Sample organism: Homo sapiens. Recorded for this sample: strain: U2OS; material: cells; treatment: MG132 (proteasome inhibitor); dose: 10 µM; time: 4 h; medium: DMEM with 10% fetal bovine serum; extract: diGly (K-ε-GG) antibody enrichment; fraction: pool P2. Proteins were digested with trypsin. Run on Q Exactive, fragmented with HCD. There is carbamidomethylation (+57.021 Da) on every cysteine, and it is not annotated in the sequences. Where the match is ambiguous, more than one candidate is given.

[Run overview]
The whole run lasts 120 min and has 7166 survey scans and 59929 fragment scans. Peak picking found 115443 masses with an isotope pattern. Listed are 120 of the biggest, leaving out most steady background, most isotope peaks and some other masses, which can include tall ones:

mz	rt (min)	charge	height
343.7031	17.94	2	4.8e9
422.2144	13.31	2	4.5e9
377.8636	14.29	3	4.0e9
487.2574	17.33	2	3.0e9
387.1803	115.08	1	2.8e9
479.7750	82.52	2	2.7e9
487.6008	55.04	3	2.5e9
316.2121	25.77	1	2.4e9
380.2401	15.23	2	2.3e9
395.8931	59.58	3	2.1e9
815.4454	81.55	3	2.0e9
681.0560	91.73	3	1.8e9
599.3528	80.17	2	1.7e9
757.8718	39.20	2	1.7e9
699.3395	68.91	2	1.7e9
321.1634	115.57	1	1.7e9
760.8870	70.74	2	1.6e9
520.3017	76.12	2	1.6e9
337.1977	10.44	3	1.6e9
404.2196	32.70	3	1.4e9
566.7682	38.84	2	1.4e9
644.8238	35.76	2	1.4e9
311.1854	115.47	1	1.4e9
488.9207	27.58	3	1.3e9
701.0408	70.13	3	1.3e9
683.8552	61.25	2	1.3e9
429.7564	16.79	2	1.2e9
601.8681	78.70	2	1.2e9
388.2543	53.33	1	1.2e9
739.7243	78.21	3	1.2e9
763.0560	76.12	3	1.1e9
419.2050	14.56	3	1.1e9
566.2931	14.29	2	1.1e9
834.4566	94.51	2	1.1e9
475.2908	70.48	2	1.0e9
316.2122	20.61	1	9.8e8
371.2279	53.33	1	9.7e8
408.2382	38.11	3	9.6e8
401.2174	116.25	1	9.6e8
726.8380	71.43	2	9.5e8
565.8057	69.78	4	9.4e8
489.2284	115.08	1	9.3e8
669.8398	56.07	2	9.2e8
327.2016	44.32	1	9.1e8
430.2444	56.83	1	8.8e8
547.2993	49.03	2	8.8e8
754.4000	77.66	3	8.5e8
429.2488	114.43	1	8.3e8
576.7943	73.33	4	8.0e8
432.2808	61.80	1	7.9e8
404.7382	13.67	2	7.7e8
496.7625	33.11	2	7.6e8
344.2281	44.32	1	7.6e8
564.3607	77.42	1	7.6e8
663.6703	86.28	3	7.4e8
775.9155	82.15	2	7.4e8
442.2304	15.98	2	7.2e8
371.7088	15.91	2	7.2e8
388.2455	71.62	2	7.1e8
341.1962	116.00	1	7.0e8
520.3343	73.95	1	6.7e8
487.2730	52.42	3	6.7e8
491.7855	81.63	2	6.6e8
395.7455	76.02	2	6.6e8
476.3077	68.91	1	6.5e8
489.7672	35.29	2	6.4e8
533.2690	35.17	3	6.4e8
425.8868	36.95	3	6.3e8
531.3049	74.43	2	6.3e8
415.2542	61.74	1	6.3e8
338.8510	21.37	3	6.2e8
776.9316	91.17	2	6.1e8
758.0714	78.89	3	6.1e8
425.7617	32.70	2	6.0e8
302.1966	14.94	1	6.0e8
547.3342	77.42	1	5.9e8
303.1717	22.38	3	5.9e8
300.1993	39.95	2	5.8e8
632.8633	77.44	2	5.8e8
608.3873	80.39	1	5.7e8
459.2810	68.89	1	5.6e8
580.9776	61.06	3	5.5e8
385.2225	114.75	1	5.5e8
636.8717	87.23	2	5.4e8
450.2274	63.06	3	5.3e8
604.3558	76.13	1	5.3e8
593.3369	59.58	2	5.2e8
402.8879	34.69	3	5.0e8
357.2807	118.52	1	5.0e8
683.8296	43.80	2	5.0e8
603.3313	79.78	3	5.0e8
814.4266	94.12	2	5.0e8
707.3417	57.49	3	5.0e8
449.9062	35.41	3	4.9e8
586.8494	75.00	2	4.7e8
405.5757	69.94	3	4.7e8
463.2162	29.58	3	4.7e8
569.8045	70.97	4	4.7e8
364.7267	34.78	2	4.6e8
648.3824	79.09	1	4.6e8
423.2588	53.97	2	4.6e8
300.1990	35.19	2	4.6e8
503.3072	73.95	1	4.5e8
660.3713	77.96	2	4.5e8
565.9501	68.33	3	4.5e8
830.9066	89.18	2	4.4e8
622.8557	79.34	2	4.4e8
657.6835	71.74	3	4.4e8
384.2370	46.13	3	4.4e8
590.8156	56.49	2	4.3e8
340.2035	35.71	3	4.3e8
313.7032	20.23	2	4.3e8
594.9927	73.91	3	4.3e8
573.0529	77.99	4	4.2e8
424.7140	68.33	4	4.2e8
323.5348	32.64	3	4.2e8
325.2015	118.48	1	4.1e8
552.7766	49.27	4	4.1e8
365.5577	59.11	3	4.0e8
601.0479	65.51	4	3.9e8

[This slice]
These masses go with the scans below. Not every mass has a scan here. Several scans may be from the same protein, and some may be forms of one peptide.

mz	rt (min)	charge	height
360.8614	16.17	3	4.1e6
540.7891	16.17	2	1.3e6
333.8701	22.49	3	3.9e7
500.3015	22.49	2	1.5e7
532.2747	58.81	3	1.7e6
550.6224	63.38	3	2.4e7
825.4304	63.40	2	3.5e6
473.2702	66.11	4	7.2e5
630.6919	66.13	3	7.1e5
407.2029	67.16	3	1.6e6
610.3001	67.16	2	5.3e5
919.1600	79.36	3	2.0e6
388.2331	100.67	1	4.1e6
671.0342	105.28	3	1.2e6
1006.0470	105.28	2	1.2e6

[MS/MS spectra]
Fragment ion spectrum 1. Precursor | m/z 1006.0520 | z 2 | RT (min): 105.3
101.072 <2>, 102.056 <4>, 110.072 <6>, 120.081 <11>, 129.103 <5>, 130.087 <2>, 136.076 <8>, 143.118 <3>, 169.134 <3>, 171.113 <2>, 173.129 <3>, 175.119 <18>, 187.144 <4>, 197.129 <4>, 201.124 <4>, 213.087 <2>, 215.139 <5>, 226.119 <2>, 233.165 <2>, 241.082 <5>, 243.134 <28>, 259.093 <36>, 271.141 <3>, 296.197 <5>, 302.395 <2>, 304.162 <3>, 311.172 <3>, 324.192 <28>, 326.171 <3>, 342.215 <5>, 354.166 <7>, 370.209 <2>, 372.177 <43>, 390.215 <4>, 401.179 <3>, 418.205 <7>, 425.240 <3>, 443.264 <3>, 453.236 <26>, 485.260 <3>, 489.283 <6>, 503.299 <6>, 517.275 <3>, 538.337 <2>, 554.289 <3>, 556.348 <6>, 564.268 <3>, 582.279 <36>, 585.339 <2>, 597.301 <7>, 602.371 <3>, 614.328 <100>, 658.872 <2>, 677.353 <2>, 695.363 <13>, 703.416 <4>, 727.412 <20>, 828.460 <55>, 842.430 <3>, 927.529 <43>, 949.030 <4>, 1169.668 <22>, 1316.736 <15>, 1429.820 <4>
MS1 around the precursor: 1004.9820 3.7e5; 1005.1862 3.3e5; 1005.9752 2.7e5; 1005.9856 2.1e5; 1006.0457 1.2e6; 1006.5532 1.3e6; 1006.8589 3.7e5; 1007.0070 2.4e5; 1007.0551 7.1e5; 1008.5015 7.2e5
Sequence: [Gln->pyro-Glu]-QVLEELFK[GG]VTLPVNER 99%
Source protein: WD repeat and FYVE domain-containing protein 3 (WDFY3, Q8IZQ1)
Assigned peaks: 175.119 is y1 | 304.162 is y2 | 418.205 is y3 | 517.275 is y4 | 614.328 is y5 | 727.412 is y6 | 828.460 is y7 | 927.529 is y8 | 1169.668 is y9 | 585.339 is y9++ | 1316.736 is y10 | 658.872 is y10++ | 1429.820 is y11 | 324.192 is b3 | 453.236 is b4 | 582.279 is b5 | 695.363 is b6 | 842.430 is b7 | 401.179 is y3-NH3 | 597.301 is y5-NH3 | 564.268 is b5-H2O | 677.353 is b6-H2O | 296.197 is a3 | 425.240 is a4 | 169.134 is int(PV-CO) | 173.129 is int(VT-CO) | 187.144 is int(TL-CO) | 197.129 is int(PV) | 201.124 is int(VT) | 215.139 is int(TL) | 241.082 is int(EE-H2O) | 243.134 is int(LE) | 259.093 is int(EE) | 311.172 is int(PVN) | 342.215 is int(K[GG]V) | 354.166 is int(LEE-H2O) | 372.177 is int(LEE) | 390.215 is int(FK[GG]) | 443.264 is int(K[GG]VT) | 485.260 is int(LEEL) | 489.283 is int(FK[GG]V) | 503.299 is int(LFK[GG]) | 556.348 is int(K[GG]VTL) | 602.371 is int(LFK[GG]V) | 101.072 is Q immonium | 102.056 is E immonium | 120.081 is F immonium

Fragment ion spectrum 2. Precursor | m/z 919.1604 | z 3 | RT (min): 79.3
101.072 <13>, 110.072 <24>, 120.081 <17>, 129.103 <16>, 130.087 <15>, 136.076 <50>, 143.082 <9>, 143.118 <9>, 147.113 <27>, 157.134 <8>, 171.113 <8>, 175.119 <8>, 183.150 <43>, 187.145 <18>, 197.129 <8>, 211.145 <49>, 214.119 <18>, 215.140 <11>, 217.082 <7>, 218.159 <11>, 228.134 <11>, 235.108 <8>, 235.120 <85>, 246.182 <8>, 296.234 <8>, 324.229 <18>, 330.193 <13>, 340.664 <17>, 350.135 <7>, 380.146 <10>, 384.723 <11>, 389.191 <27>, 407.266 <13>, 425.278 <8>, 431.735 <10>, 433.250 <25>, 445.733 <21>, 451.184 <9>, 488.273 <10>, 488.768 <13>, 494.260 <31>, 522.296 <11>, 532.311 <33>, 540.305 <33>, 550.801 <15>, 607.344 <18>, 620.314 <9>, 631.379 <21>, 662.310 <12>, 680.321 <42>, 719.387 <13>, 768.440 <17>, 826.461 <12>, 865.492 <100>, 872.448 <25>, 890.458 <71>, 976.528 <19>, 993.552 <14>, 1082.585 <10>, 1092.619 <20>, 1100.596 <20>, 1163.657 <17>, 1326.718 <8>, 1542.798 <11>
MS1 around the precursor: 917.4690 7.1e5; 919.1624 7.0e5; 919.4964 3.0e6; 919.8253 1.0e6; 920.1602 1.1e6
Sequence: HPLM[Oxidation]GQPLPLITDYAVQPHVGTGAVK 99%
Source protein: Valine--tRNA ligase, mitochondrial (VARS2, Q5ST30)
Assigned peaks: 147.113 is y1 | 246.182 is y2 | 532.311 is y6 | 631.379 is y7 | 768.440 is y8 | 384.723 is y8++ | 865.492 is y9 | 433.250 is y9++ | 993.552 is y10 | 1092.619 is y11 | 1163.657 is y12 | 1326.718 is y13 | 1542.798 is y15 | 235.120 is b2 | 680.321 is b6 | 340.664 is b6++ | 389.191 is b7++ | 890.458 is b8 | 445.733 is b8++ | 494.260 is b9++ | 1100.596 is b10 | 550.801 is b10++ | 607.344 is b11++ | 129.103 is y1-H2O | 130.087 is y1-NH3 | 976.528 is y10-NH3 | 488.273 is y10-H2O++ | 488.768 is y10-NH3++ | 330.193 is b3-H2O | 662.310 is b6-H2O | 826.461 is b8-CH4SO | 872.448 is b8-H2O | 1082.585 is b10-H2O | 143.118 is int(AV-CO) | 171.113 is int(AV) | 183.150 is int(PL-CO) | 187.145 is int(IT-CO) | 197.129 is int(IT-H2O) | 211.145 is int(PL) | 215.140 is int(IT) | 217.082 is int(TD) | 228.134 is int(VQ) | 235.108 is int(YA) | 324.229 is int(LPL) | 350.135 is int(DYA) | 380.146 is int(TDY) | 425.278 is int(PLIT) | 451.184 is int(TDYA) | 540.305 is int(PLITD) | 101.072 is Q immonium | 110.072 is H immonium | 136.076 is Y immonium

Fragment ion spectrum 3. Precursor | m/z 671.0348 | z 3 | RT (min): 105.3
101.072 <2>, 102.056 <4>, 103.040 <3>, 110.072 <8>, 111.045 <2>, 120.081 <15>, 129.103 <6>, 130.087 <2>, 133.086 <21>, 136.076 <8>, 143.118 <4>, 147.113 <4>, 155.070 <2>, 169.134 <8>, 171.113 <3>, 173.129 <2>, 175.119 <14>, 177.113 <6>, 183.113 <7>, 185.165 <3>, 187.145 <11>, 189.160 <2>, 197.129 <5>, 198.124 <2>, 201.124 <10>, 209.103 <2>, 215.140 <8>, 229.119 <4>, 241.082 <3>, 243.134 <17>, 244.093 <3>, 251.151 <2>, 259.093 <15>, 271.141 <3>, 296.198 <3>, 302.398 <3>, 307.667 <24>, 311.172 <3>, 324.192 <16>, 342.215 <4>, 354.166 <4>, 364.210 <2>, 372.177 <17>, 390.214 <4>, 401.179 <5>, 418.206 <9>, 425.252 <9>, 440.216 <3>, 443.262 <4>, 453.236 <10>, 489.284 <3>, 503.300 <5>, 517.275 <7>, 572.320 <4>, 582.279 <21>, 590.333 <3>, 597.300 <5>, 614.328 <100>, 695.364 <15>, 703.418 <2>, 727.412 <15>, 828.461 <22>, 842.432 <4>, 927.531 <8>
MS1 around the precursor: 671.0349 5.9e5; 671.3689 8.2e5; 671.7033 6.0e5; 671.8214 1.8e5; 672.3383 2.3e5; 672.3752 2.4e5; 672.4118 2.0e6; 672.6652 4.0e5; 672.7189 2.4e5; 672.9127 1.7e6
The same neutral mass as scan 1, in a different charge state and at about the same time. Recurring here: that scan's b7, y1, y3, y4, y5, y6, y7 and y8.
Sequence: [Gln->pyro-Glu]-QVLEELFK[GG]VTLPVNER 99%
Source protein: WD repeat and FYVE domain-containing protein 3 (WDFY3, Q8IZQ1)
Assigned peaks: 175.119 is y1 | 418.206 is y3 | 517.275 is y4 | 614.328 is y5 | 307.667 is y5++ | 727.412 is y6 | 364.210 is y6++ | 828.461 is y7 | 927.531 is y8 | 324.192 is b3 | 453.236 is b4 | 582.279 is b5 | 695.364 is b6 | 842.432 is b7 | 401.179 is y3-NH3 | 597.300 is y5-NH3 | 183.113 is a2 | 296.198 is a3 | 169.134 is int(PV-CO) | 173.129 is int(VT-CO) | 187.145 is int(TL-CO) | 197.129 is int(PV) | 201.124 is int(VT) | 215.140 is int(TL) | 241.082 is int(EE-H2O) | 243.134 is int(LE) | 244.093 is int(NE) | 259.093 is int(EE) | 311.172 is int(PVN) | 342.215 is int(K[GG]V) | 354.166 is int(LEE-H2O) | 372.177 is int(LEE) | 390.214 is int(FK[GG]) | 425.252 is int(K[GG]VT-H2O) | 440.216 is int(PVNE) | 443.262 is int(K[GG]VT) | 489.284 is int(FK[GG]V) | 503.300 is int(LFK[GG]) | 590.333 is int(FK[GG]VT) | 101.072 is Q immonium | 102.056 is E immonium | 120.081 is F immonium

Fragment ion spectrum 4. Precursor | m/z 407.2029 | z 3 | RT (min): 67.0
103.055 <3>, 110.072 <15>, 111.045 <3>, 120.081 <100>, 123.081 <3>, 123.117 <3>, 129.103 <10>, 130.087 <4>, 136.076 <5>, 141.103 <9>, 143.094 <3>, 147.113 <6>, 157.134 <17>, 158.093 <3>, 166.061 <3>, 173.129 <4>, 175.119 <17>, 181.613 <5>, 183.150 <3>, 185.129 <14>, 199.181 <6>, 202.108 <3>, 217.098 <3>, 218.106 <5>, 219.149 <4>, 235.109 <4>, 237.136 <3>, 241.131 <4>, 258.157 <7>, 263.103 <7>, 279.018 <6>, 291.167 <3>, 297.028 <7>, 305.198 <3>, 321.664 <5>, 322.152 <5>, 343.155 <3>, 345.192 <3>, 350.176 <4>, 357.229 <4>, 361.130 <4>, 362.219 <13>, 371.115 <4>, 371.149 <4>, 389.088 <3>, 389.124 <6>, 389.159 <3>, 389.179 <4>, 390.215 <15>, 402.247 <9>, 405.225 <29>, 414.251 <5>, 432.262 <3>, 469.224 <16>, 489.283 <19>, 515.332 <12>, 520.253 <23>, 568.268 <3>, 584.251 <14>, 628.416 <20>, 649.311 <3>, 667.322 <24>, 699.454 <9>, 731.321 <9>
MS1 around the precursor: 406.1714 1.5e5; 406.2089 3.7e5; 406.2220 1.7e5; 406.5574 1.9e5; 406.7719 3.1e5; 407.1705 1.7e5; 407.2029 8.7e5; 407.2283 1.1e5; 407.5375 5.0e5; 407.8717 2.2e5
Sequence: K[GG]FVFDFM[Oxidation]R 99%
Source protein: WD repeat and FYVE domain-containing protein 3 (WDFY3, Q8IZQ1)
Assigned peaks: 175.119 is y1 | 322.152 is y2 | 469.224 is y3 | 584.251 is y4 | 731.321 is y5 | 390.215 is b2 | 489.283 is b3 | 158.093 is y1-NH3 | 258.157 is y2-CH4SO | 405.225 is y3-CH4SO | 520.253 is y4-CH4SO | 667.322 is y5-CH4SO | 362.219 is a2 | 120.081 is F immonium

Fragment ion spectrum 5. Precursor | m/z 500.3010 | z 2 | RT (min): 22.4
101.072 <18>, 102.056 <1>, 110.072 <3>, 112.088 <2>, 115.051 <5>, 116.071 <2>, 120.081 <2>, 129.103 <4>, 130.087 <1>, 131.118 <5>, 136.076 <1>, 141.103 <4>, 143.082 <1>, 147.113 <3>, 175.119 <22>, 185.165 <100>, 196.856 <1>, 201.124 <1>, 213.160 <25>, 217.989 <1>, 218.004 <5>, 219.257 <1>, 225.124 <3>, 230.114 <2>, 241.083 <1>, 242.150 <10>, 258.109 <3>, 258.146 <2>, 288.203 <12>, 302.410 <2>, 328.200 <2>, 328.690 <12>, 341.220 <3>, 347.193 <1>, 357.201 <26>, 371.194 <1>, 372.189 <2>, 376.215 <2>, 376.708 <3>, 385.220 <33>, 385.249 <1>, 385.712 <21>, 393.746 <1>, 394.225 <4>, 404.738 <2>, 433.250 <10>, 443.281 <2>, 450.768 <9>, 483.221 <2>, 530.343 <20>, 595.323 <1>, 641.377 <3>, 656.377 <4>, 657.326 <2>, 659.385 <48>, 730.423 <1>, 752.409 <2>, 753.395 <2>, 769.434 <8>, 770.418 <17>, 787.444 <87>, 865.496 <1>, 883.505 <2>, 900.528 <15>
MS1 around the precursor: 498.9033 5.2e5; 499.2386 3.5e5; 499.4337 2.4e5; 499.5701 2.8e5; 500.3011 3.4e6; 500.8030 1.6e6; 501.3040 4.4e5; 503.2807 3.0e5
Sequence: VLQEK[GG]LR 99%
Source protein: Valine--tRNA ligase, mitochondrial (VARS2, Q5ST30) (or a close relative)
Assigned peaks: 175.119 is y1 | 288.203 is y2 | 530.343 is y3 | 659.385 is y4 | 787.444 is y5 | 394.225 is y5++ | 900.528 is y6 | 450.768 is y6++ | 213.160 is b2 | 341.220 is b3 | 641.377 is y4-H2O | 769.434 is y5-H2O | 770.418 is y5-NH3 | 385.220 is y5-H2O++ | 385.712 is y5-NH3++ | 883.505 is y6-NH3 | 185.165 is a2 | 230.114 is int(QE-CO) | 242.150 is int(LQ) | 258.109 is int(QE) | 371.194 is int(LQE) | 372.189 is int(EK[GG]) | 101.072 is Q immonium | 102.056 is E immonium | 112.088 is R-NH3 immonium

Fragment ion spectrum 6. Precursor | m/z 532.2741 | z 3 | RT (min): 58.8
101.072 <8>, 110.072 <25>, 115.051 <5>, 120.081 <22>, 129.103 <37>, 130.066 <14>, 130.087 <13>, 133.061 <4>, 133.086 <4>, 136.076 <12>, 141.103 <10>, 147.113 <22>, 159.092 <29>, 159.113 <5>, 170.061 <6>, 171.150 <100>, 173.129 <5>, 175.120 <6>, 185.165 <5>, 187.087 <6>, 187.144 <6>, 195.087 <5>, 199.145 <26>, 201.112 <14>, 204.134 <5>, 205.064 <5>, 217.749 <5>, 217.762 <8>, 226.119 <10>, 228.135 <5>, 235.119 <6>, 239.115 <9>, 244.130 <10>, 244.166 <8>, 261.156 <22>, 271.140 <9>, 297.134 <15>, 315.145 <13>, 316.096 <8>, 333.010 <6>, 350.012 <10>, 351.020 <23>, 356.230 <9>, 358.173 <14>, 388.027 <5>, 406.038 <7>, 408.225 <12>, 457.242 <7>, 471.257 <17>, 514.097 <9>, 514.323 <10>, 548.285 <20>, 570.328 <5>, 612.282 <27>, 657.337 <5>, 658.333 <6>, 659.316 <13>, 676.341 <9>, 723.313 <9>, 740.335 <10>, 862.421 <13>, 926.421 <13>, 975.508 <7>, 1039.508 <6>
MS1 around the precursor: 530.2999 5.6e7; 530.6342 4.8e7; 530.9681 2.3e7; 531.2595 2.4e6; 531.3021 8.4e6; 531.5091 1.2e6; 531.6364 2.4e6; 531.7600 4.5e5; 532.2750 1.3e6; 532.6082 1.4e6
Sequence: VVDK[GG]LWQGM[Oxidation]FNK 99%
Source protein: WD repeat and FYVE domain-containing protein 3 (WDFY3, Q8IZQ1)
Assigned peaks: 147.113 is y1 | 261.156 is y2 | 408.225 is y3 | 612.282 is y5 | 740.335 is y6 | 926.421 is y7 | 1039.508 is y8 | 199.145 is b2 | 129.103 is y1-H2O | 130.087 is y1-NH3 | 244.130 is y2-NH3 | 548.285 is y5-CH4SO | 676.341 is y6-CH4SO | 723.313 is y6-NH3 | 862.421 is y7-CH4SO | 975.508 is y8-CH4SO | 659.316 is b10-NH3++ | 171.150 is a2 | 205.064 is int(GM[Oxidation]) | 315.145 is int(WQ) | 356.230 is int(K[GG]L) | 358.173 is int(DK[GG]) | 457.242 is int(VDK[GG]) | 471.257 is int(DK[GG]L) | 570.328 is int(VDK[GG]L) | 657.337 is int(DK[GG]LW) | 101.072 is Q immonium | 120.081 is F immonium | 159.092 is W immonium

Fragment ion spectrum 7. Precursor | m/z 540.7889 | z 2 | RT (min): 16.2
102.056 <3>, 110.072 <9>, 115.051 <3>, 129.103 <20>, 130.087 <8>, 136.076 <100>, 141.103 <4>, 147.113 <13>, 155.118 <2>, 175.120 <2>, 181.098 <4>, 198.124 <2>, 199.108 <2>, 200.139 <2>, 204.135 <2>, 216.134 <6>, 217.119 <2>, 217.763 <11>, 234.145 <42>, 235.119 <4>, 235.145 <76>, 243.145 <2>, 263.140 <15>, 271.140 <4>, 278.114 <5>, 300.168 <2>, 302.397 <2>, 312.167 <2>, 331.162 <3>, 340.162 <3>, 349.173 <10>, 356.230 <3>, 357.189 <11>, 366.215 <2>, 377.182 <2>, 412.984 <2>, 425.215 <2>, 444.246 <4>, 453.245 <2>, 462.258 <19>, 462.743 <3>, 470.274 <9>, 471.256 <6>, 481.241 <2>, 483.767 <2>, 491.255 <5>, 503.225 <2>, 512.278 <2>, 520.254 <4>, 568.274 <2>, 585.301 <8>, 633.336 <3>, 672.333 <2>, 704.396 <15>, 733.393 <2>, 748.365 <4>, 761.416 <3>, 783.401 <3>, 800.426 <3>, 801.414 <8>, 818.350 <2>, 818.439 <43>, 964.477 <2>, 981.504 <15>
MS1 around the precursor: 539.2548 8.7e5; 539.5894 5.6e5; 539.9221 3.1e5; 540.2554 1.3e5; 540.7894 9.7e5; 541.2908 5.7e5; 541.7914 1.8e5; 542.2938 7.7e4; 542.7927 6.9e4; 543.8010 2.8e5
Sequence: VYNK[GG]LDSK 99%
Source protein: WD repeat and FYVE domain-containing protein 3 (WDFY3, Q8IZQ1)
Assigned peaks: 147.113 is y1 | 234.145 is y2 | 349.173 is y3 | 462.258 is y4 | 704.396 is y5 | 818.439 is y6 | 981.504 is y7 | 491.255 is y7++ | 263.140 is b2 | 377.182 is b3 | 129.103 is y1-H2O | 130.087 is y1-NH3 | 216.134 is y2-H2O | 217.119 is y2-NH3 | 331.162 is y3-H2O | 444.246 is y4-H2O | 800.426 is y6-H2O | 801.414 is y6-NH3 | 964.477 is y7-NH3 | 235.145 is a2 | 278.114 is int(YN) | 356.230 is int(K[GG]L) | 357.189 is int(NK[GG]) | 470.274 is int(NK[GG]L) | 471.256 is int(K[GG]LD) | 520.254 is int(YNK[GG]) | 585.301 is int(NK[GG]LD) | 633.336 is int(YNK[GG]L) | 136.076 is Y immonium

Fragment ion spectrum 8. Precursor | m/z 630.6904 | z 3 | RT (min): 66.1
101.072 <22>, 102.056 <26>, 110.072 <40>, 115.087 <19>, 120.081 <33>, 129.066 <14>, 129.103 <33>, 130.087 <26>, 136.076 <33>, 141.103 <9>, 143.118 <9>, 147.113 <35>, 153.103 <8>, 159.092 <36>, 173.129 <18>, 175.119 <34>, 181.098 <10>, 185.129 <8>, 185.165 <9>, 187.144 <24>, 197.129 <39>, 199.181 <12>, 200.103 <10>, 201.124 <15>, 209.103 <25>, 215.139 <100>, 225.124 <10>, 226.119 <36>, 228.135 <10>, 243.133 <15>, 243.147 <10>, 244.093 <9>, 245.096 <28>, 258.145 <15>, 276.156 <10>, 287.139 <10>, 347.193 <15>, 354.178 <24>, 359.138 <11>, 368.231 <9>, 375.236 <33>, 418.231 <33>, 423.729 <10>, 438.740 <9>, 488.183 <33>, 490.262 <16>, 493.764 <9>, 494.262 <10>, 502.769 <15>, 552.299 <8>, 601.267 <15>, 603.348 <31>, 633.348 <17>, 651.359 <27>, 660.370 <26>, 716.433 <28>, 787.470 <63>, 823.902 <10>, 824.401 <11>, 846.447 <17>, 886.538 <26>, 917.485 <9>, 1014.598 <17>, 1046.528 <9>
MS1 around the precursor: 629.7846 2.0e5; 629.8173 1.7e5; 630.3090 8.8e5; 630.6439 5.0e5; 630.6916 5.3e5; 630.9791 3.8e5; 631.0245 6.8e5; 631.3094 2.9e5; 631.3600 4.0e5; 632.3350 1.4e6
Sequence: AHK[GG]TVPQQVALLDSLR 99%
Source protein: WD repeat and FYVE domain-containing protein 3 (WDFY3, Q8IZQ1)
Assigned peaks: 175.119 is y1 | 375.236 is y3 | 490.262 is y4 | 603.348 is y5 | 716.433 is y6 | 787.470 is y7 | 886.538 is y8 | 1014.598 is y9 | 209.103 is b2 | 651.359 is b5 | 438.740 is b7++ | 502.769 is b8++ | 633.348 is b5-H2O | 493.764 is b8-H2O++ | 354.178 is int(PQQ) | 101.072 is Q immonium | 110.072 is H immonium | 494.262 is b8-H2O++ isotope

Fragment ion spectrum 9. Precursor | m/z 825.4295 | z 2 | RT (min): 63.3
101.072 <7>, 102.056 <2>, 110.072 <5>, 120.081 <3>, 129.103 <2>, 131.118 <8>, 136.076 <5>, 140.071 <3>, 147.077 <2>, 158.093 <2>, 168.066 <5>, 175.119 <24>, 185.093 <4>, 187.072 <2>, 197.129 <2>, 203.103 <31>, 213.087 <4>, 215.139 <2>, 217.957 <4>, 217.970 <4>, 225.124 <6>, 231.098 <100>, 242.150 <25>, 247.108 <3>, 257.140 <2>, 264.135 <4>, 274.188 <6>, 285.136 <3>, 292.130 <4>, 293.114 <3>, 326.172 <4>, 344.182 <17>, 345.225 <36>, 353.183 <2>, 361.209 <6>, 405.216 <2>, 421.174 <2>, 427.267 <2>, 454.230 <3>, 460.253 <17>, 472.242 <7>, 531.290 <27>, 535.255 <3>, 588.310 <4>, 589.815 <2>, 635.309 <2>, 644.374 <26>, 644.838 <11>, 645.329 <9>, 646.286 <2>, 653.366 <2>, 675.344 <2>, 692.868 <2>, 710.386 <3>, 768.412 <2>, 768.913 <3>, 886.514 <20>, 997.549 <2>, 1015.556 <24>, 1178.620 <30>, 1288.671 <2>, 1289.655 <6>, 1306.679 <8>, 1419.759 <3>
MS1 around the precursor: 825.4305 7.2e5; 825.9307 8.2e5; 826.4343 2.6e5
Sequence: TEIQYEK[GG]LADAVR 99%
Source protein: WD repeat and FYVE domain-containing protein 3 (WDFY3, Q8IZQ1)
Assigned peaks: 175.119 is y1 | 274.188 is y2 | 345.225 is y3 | 460.253 is y4 | 531.290 is y5 | 644.374 is y6 | 886.514 is y7 | 1015.556 is y8 | 1178.620 is y9 | 589.815 is y9++ | 1306.679 is y10 | 1419.759 is y11 | 710.386 is y11++ | 231.098 is b2 | 344.182 is b3 | 472.242 is b4 | 635.309 is b5 | 158.093 is y1-NH3 | 997.549 is y8-H2O | 1288.671 is y10-H2O | 1289.655 is y10-NH3 | 644.838 is y10-H2O++ | 645.329 is y10-NH3++ | 213.087 is b2-H2O | 326.172 is b3-H2O | 454.230 is b4-H2O | 203.103 is a2 | 187.072 is int(AD) | 242.150 is int(IQ) | 264.135 is int(QY-CO) | 292.130 is int(QY) | 293.114 is int(YE) | 405.216 is int(IQY) | 421.174 is int(QYE) | 427.267 is int(K[GG]LA) | 535.255 is int(YEK[GG]) | 101.072 is Q immonium | 102.056 is E immonium | 136.076 is Y immonium

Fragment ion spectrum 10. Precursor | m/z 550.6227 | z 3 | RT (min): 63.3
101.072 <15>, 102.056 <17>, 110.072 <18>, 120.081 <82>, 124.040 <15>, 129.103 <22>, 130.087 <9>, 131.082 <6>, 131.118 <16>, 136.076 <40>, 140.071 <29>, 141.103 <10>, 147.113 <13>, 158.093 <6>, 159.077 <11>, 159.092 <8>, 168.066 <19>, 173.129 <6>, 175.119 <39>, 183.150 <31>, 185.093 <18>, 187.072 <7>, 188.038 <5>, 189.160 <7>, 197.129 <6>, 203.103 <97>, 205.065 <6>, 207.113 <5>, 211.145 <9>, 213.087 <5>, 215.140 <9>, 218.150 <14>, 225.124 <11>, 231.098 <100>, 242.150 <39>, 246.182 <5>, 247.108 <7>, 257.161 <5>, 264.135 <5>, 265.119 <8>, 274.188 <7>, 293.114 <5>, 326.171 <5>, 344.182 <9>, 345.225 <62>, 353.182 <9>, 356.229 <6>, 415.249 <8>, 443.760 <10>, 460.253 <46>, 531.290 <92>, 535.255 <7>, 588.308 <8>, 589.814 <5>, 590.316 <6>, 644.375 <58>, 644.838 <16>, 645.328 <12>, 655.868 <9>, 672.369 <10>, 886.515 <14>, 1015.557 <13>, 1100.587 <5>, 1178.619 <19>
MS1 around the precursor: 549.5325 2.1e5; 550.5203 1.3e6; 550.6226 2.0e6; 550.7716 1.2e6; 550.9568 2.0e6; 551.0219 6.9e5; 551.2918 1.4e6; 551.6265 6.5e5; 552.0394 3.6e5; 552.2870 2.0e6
The same neutral mass as scan 9, in a different charge state and at about the same time. Recurring here: scan 9's y3, y4, y5, y6, y7, y8, y9 and y9++.
Sequence: TEIQYEK[GG]LADAVR 99%
Source protein: WD repeat and FYVE domain-containing protein 3 (WDFY3, Q8IZQ1)
Assigned peaks: 175.119 is y1 | 274.188 is y2 | 345.225 is y3 | 460.253 is y4 | 531.290 is y5 | 644.375 is y6 | 886.515 is y7 | 443.760 is y7++ | 1015.557 is y8 | 1178.619 is y9 | 589.814 is y9++ | 231.098 is b2 | 344.182 is b3 | 158.093 is y1-NH3 | 257.161 is y2-NH3 | 644.838 is y10-H2O++ | 645.328 is y10-NH3++ | 213.087 is b2-H2O | 326.171 is b3-H2O | 203.103 is a2 | 159.077 is int(AD-CO) | 187.072 is int(AD) | 242.150 is int(IQ) | 265.119 is int(YE-CO) | 293.114 is int(YE) | 356.229 is int(K[GG]L) | 535.255 is int(YEK[GG]) | 101.072 is Q immonium | 102.056 is E immonium | 136.076 is Y immonium | 590.316 is y9++ isotope

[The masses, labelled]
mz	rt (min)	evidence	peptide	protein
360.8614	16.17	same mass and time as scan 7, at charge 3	VYNK[GG]LDSK	WDFY3
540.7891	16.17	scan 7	VYNK[GG]LDSK	WDFY3
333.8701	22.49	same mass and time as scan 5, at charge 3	VLQEK[GG]LR	VARS2 (or a close relative)
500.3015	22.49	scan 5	VLQEK[GG]LR	VARS2 (or a close relative)
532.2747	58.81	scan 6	VVDK[GG]LWQGM[Oxidation]FNK	WDFY3
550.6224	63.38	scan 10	TEIQYEK[GG]LADAVR	WDFY3
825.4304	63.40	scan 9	TEIQYEK[GG]LADAVR	WDFY3
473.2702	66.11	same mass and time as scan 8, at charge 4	AHK[GG]TVPQQVALLDSLR	WDFY3
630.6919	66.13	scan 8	AHK[GG]TVPQQVALLDSLR	WDFY3
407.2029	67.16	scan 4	K[GG]FVFDFM[Oxidation]R	WDFY3
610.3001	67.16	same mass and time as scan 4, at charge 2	K[GG]FVFDFM[Oxidation]R	WDFY3
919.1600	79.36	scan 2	HPLM[Oxidation]GQPLPLITDYAVQPHVGTGAVK	VARS2
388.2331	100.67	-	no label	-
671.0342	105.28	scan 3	[Gln->pyro-Glu]-QVLEELFK[GG]VTLPVNER	WDFY3
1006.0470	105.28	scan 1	[Gln->pyro-Glu]-QVLEELFK[GG]VTLPVNER	WDFY3

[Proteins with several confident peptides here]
- Scans 1, 3, 4, 6, 7, 8, 9 and 10: 6 peptides of WD repeat and FYVE domain-containing protein 3 (WDFY3, Q8IZQ1). These scans cover residues 708-720, 1342-1349, 1960-1967, 2052-2063, 2106-2121 and 2213-2228 of its 3526 residues.
- Scans 2 and 5: 2 peptides of Valine--tRNA ligase, mitochondrial (VARS2, Q5ST30). These scans cover residues 367-392 and 680-686 of its 1063 residues. 1 of the peptides could also come from a close relative.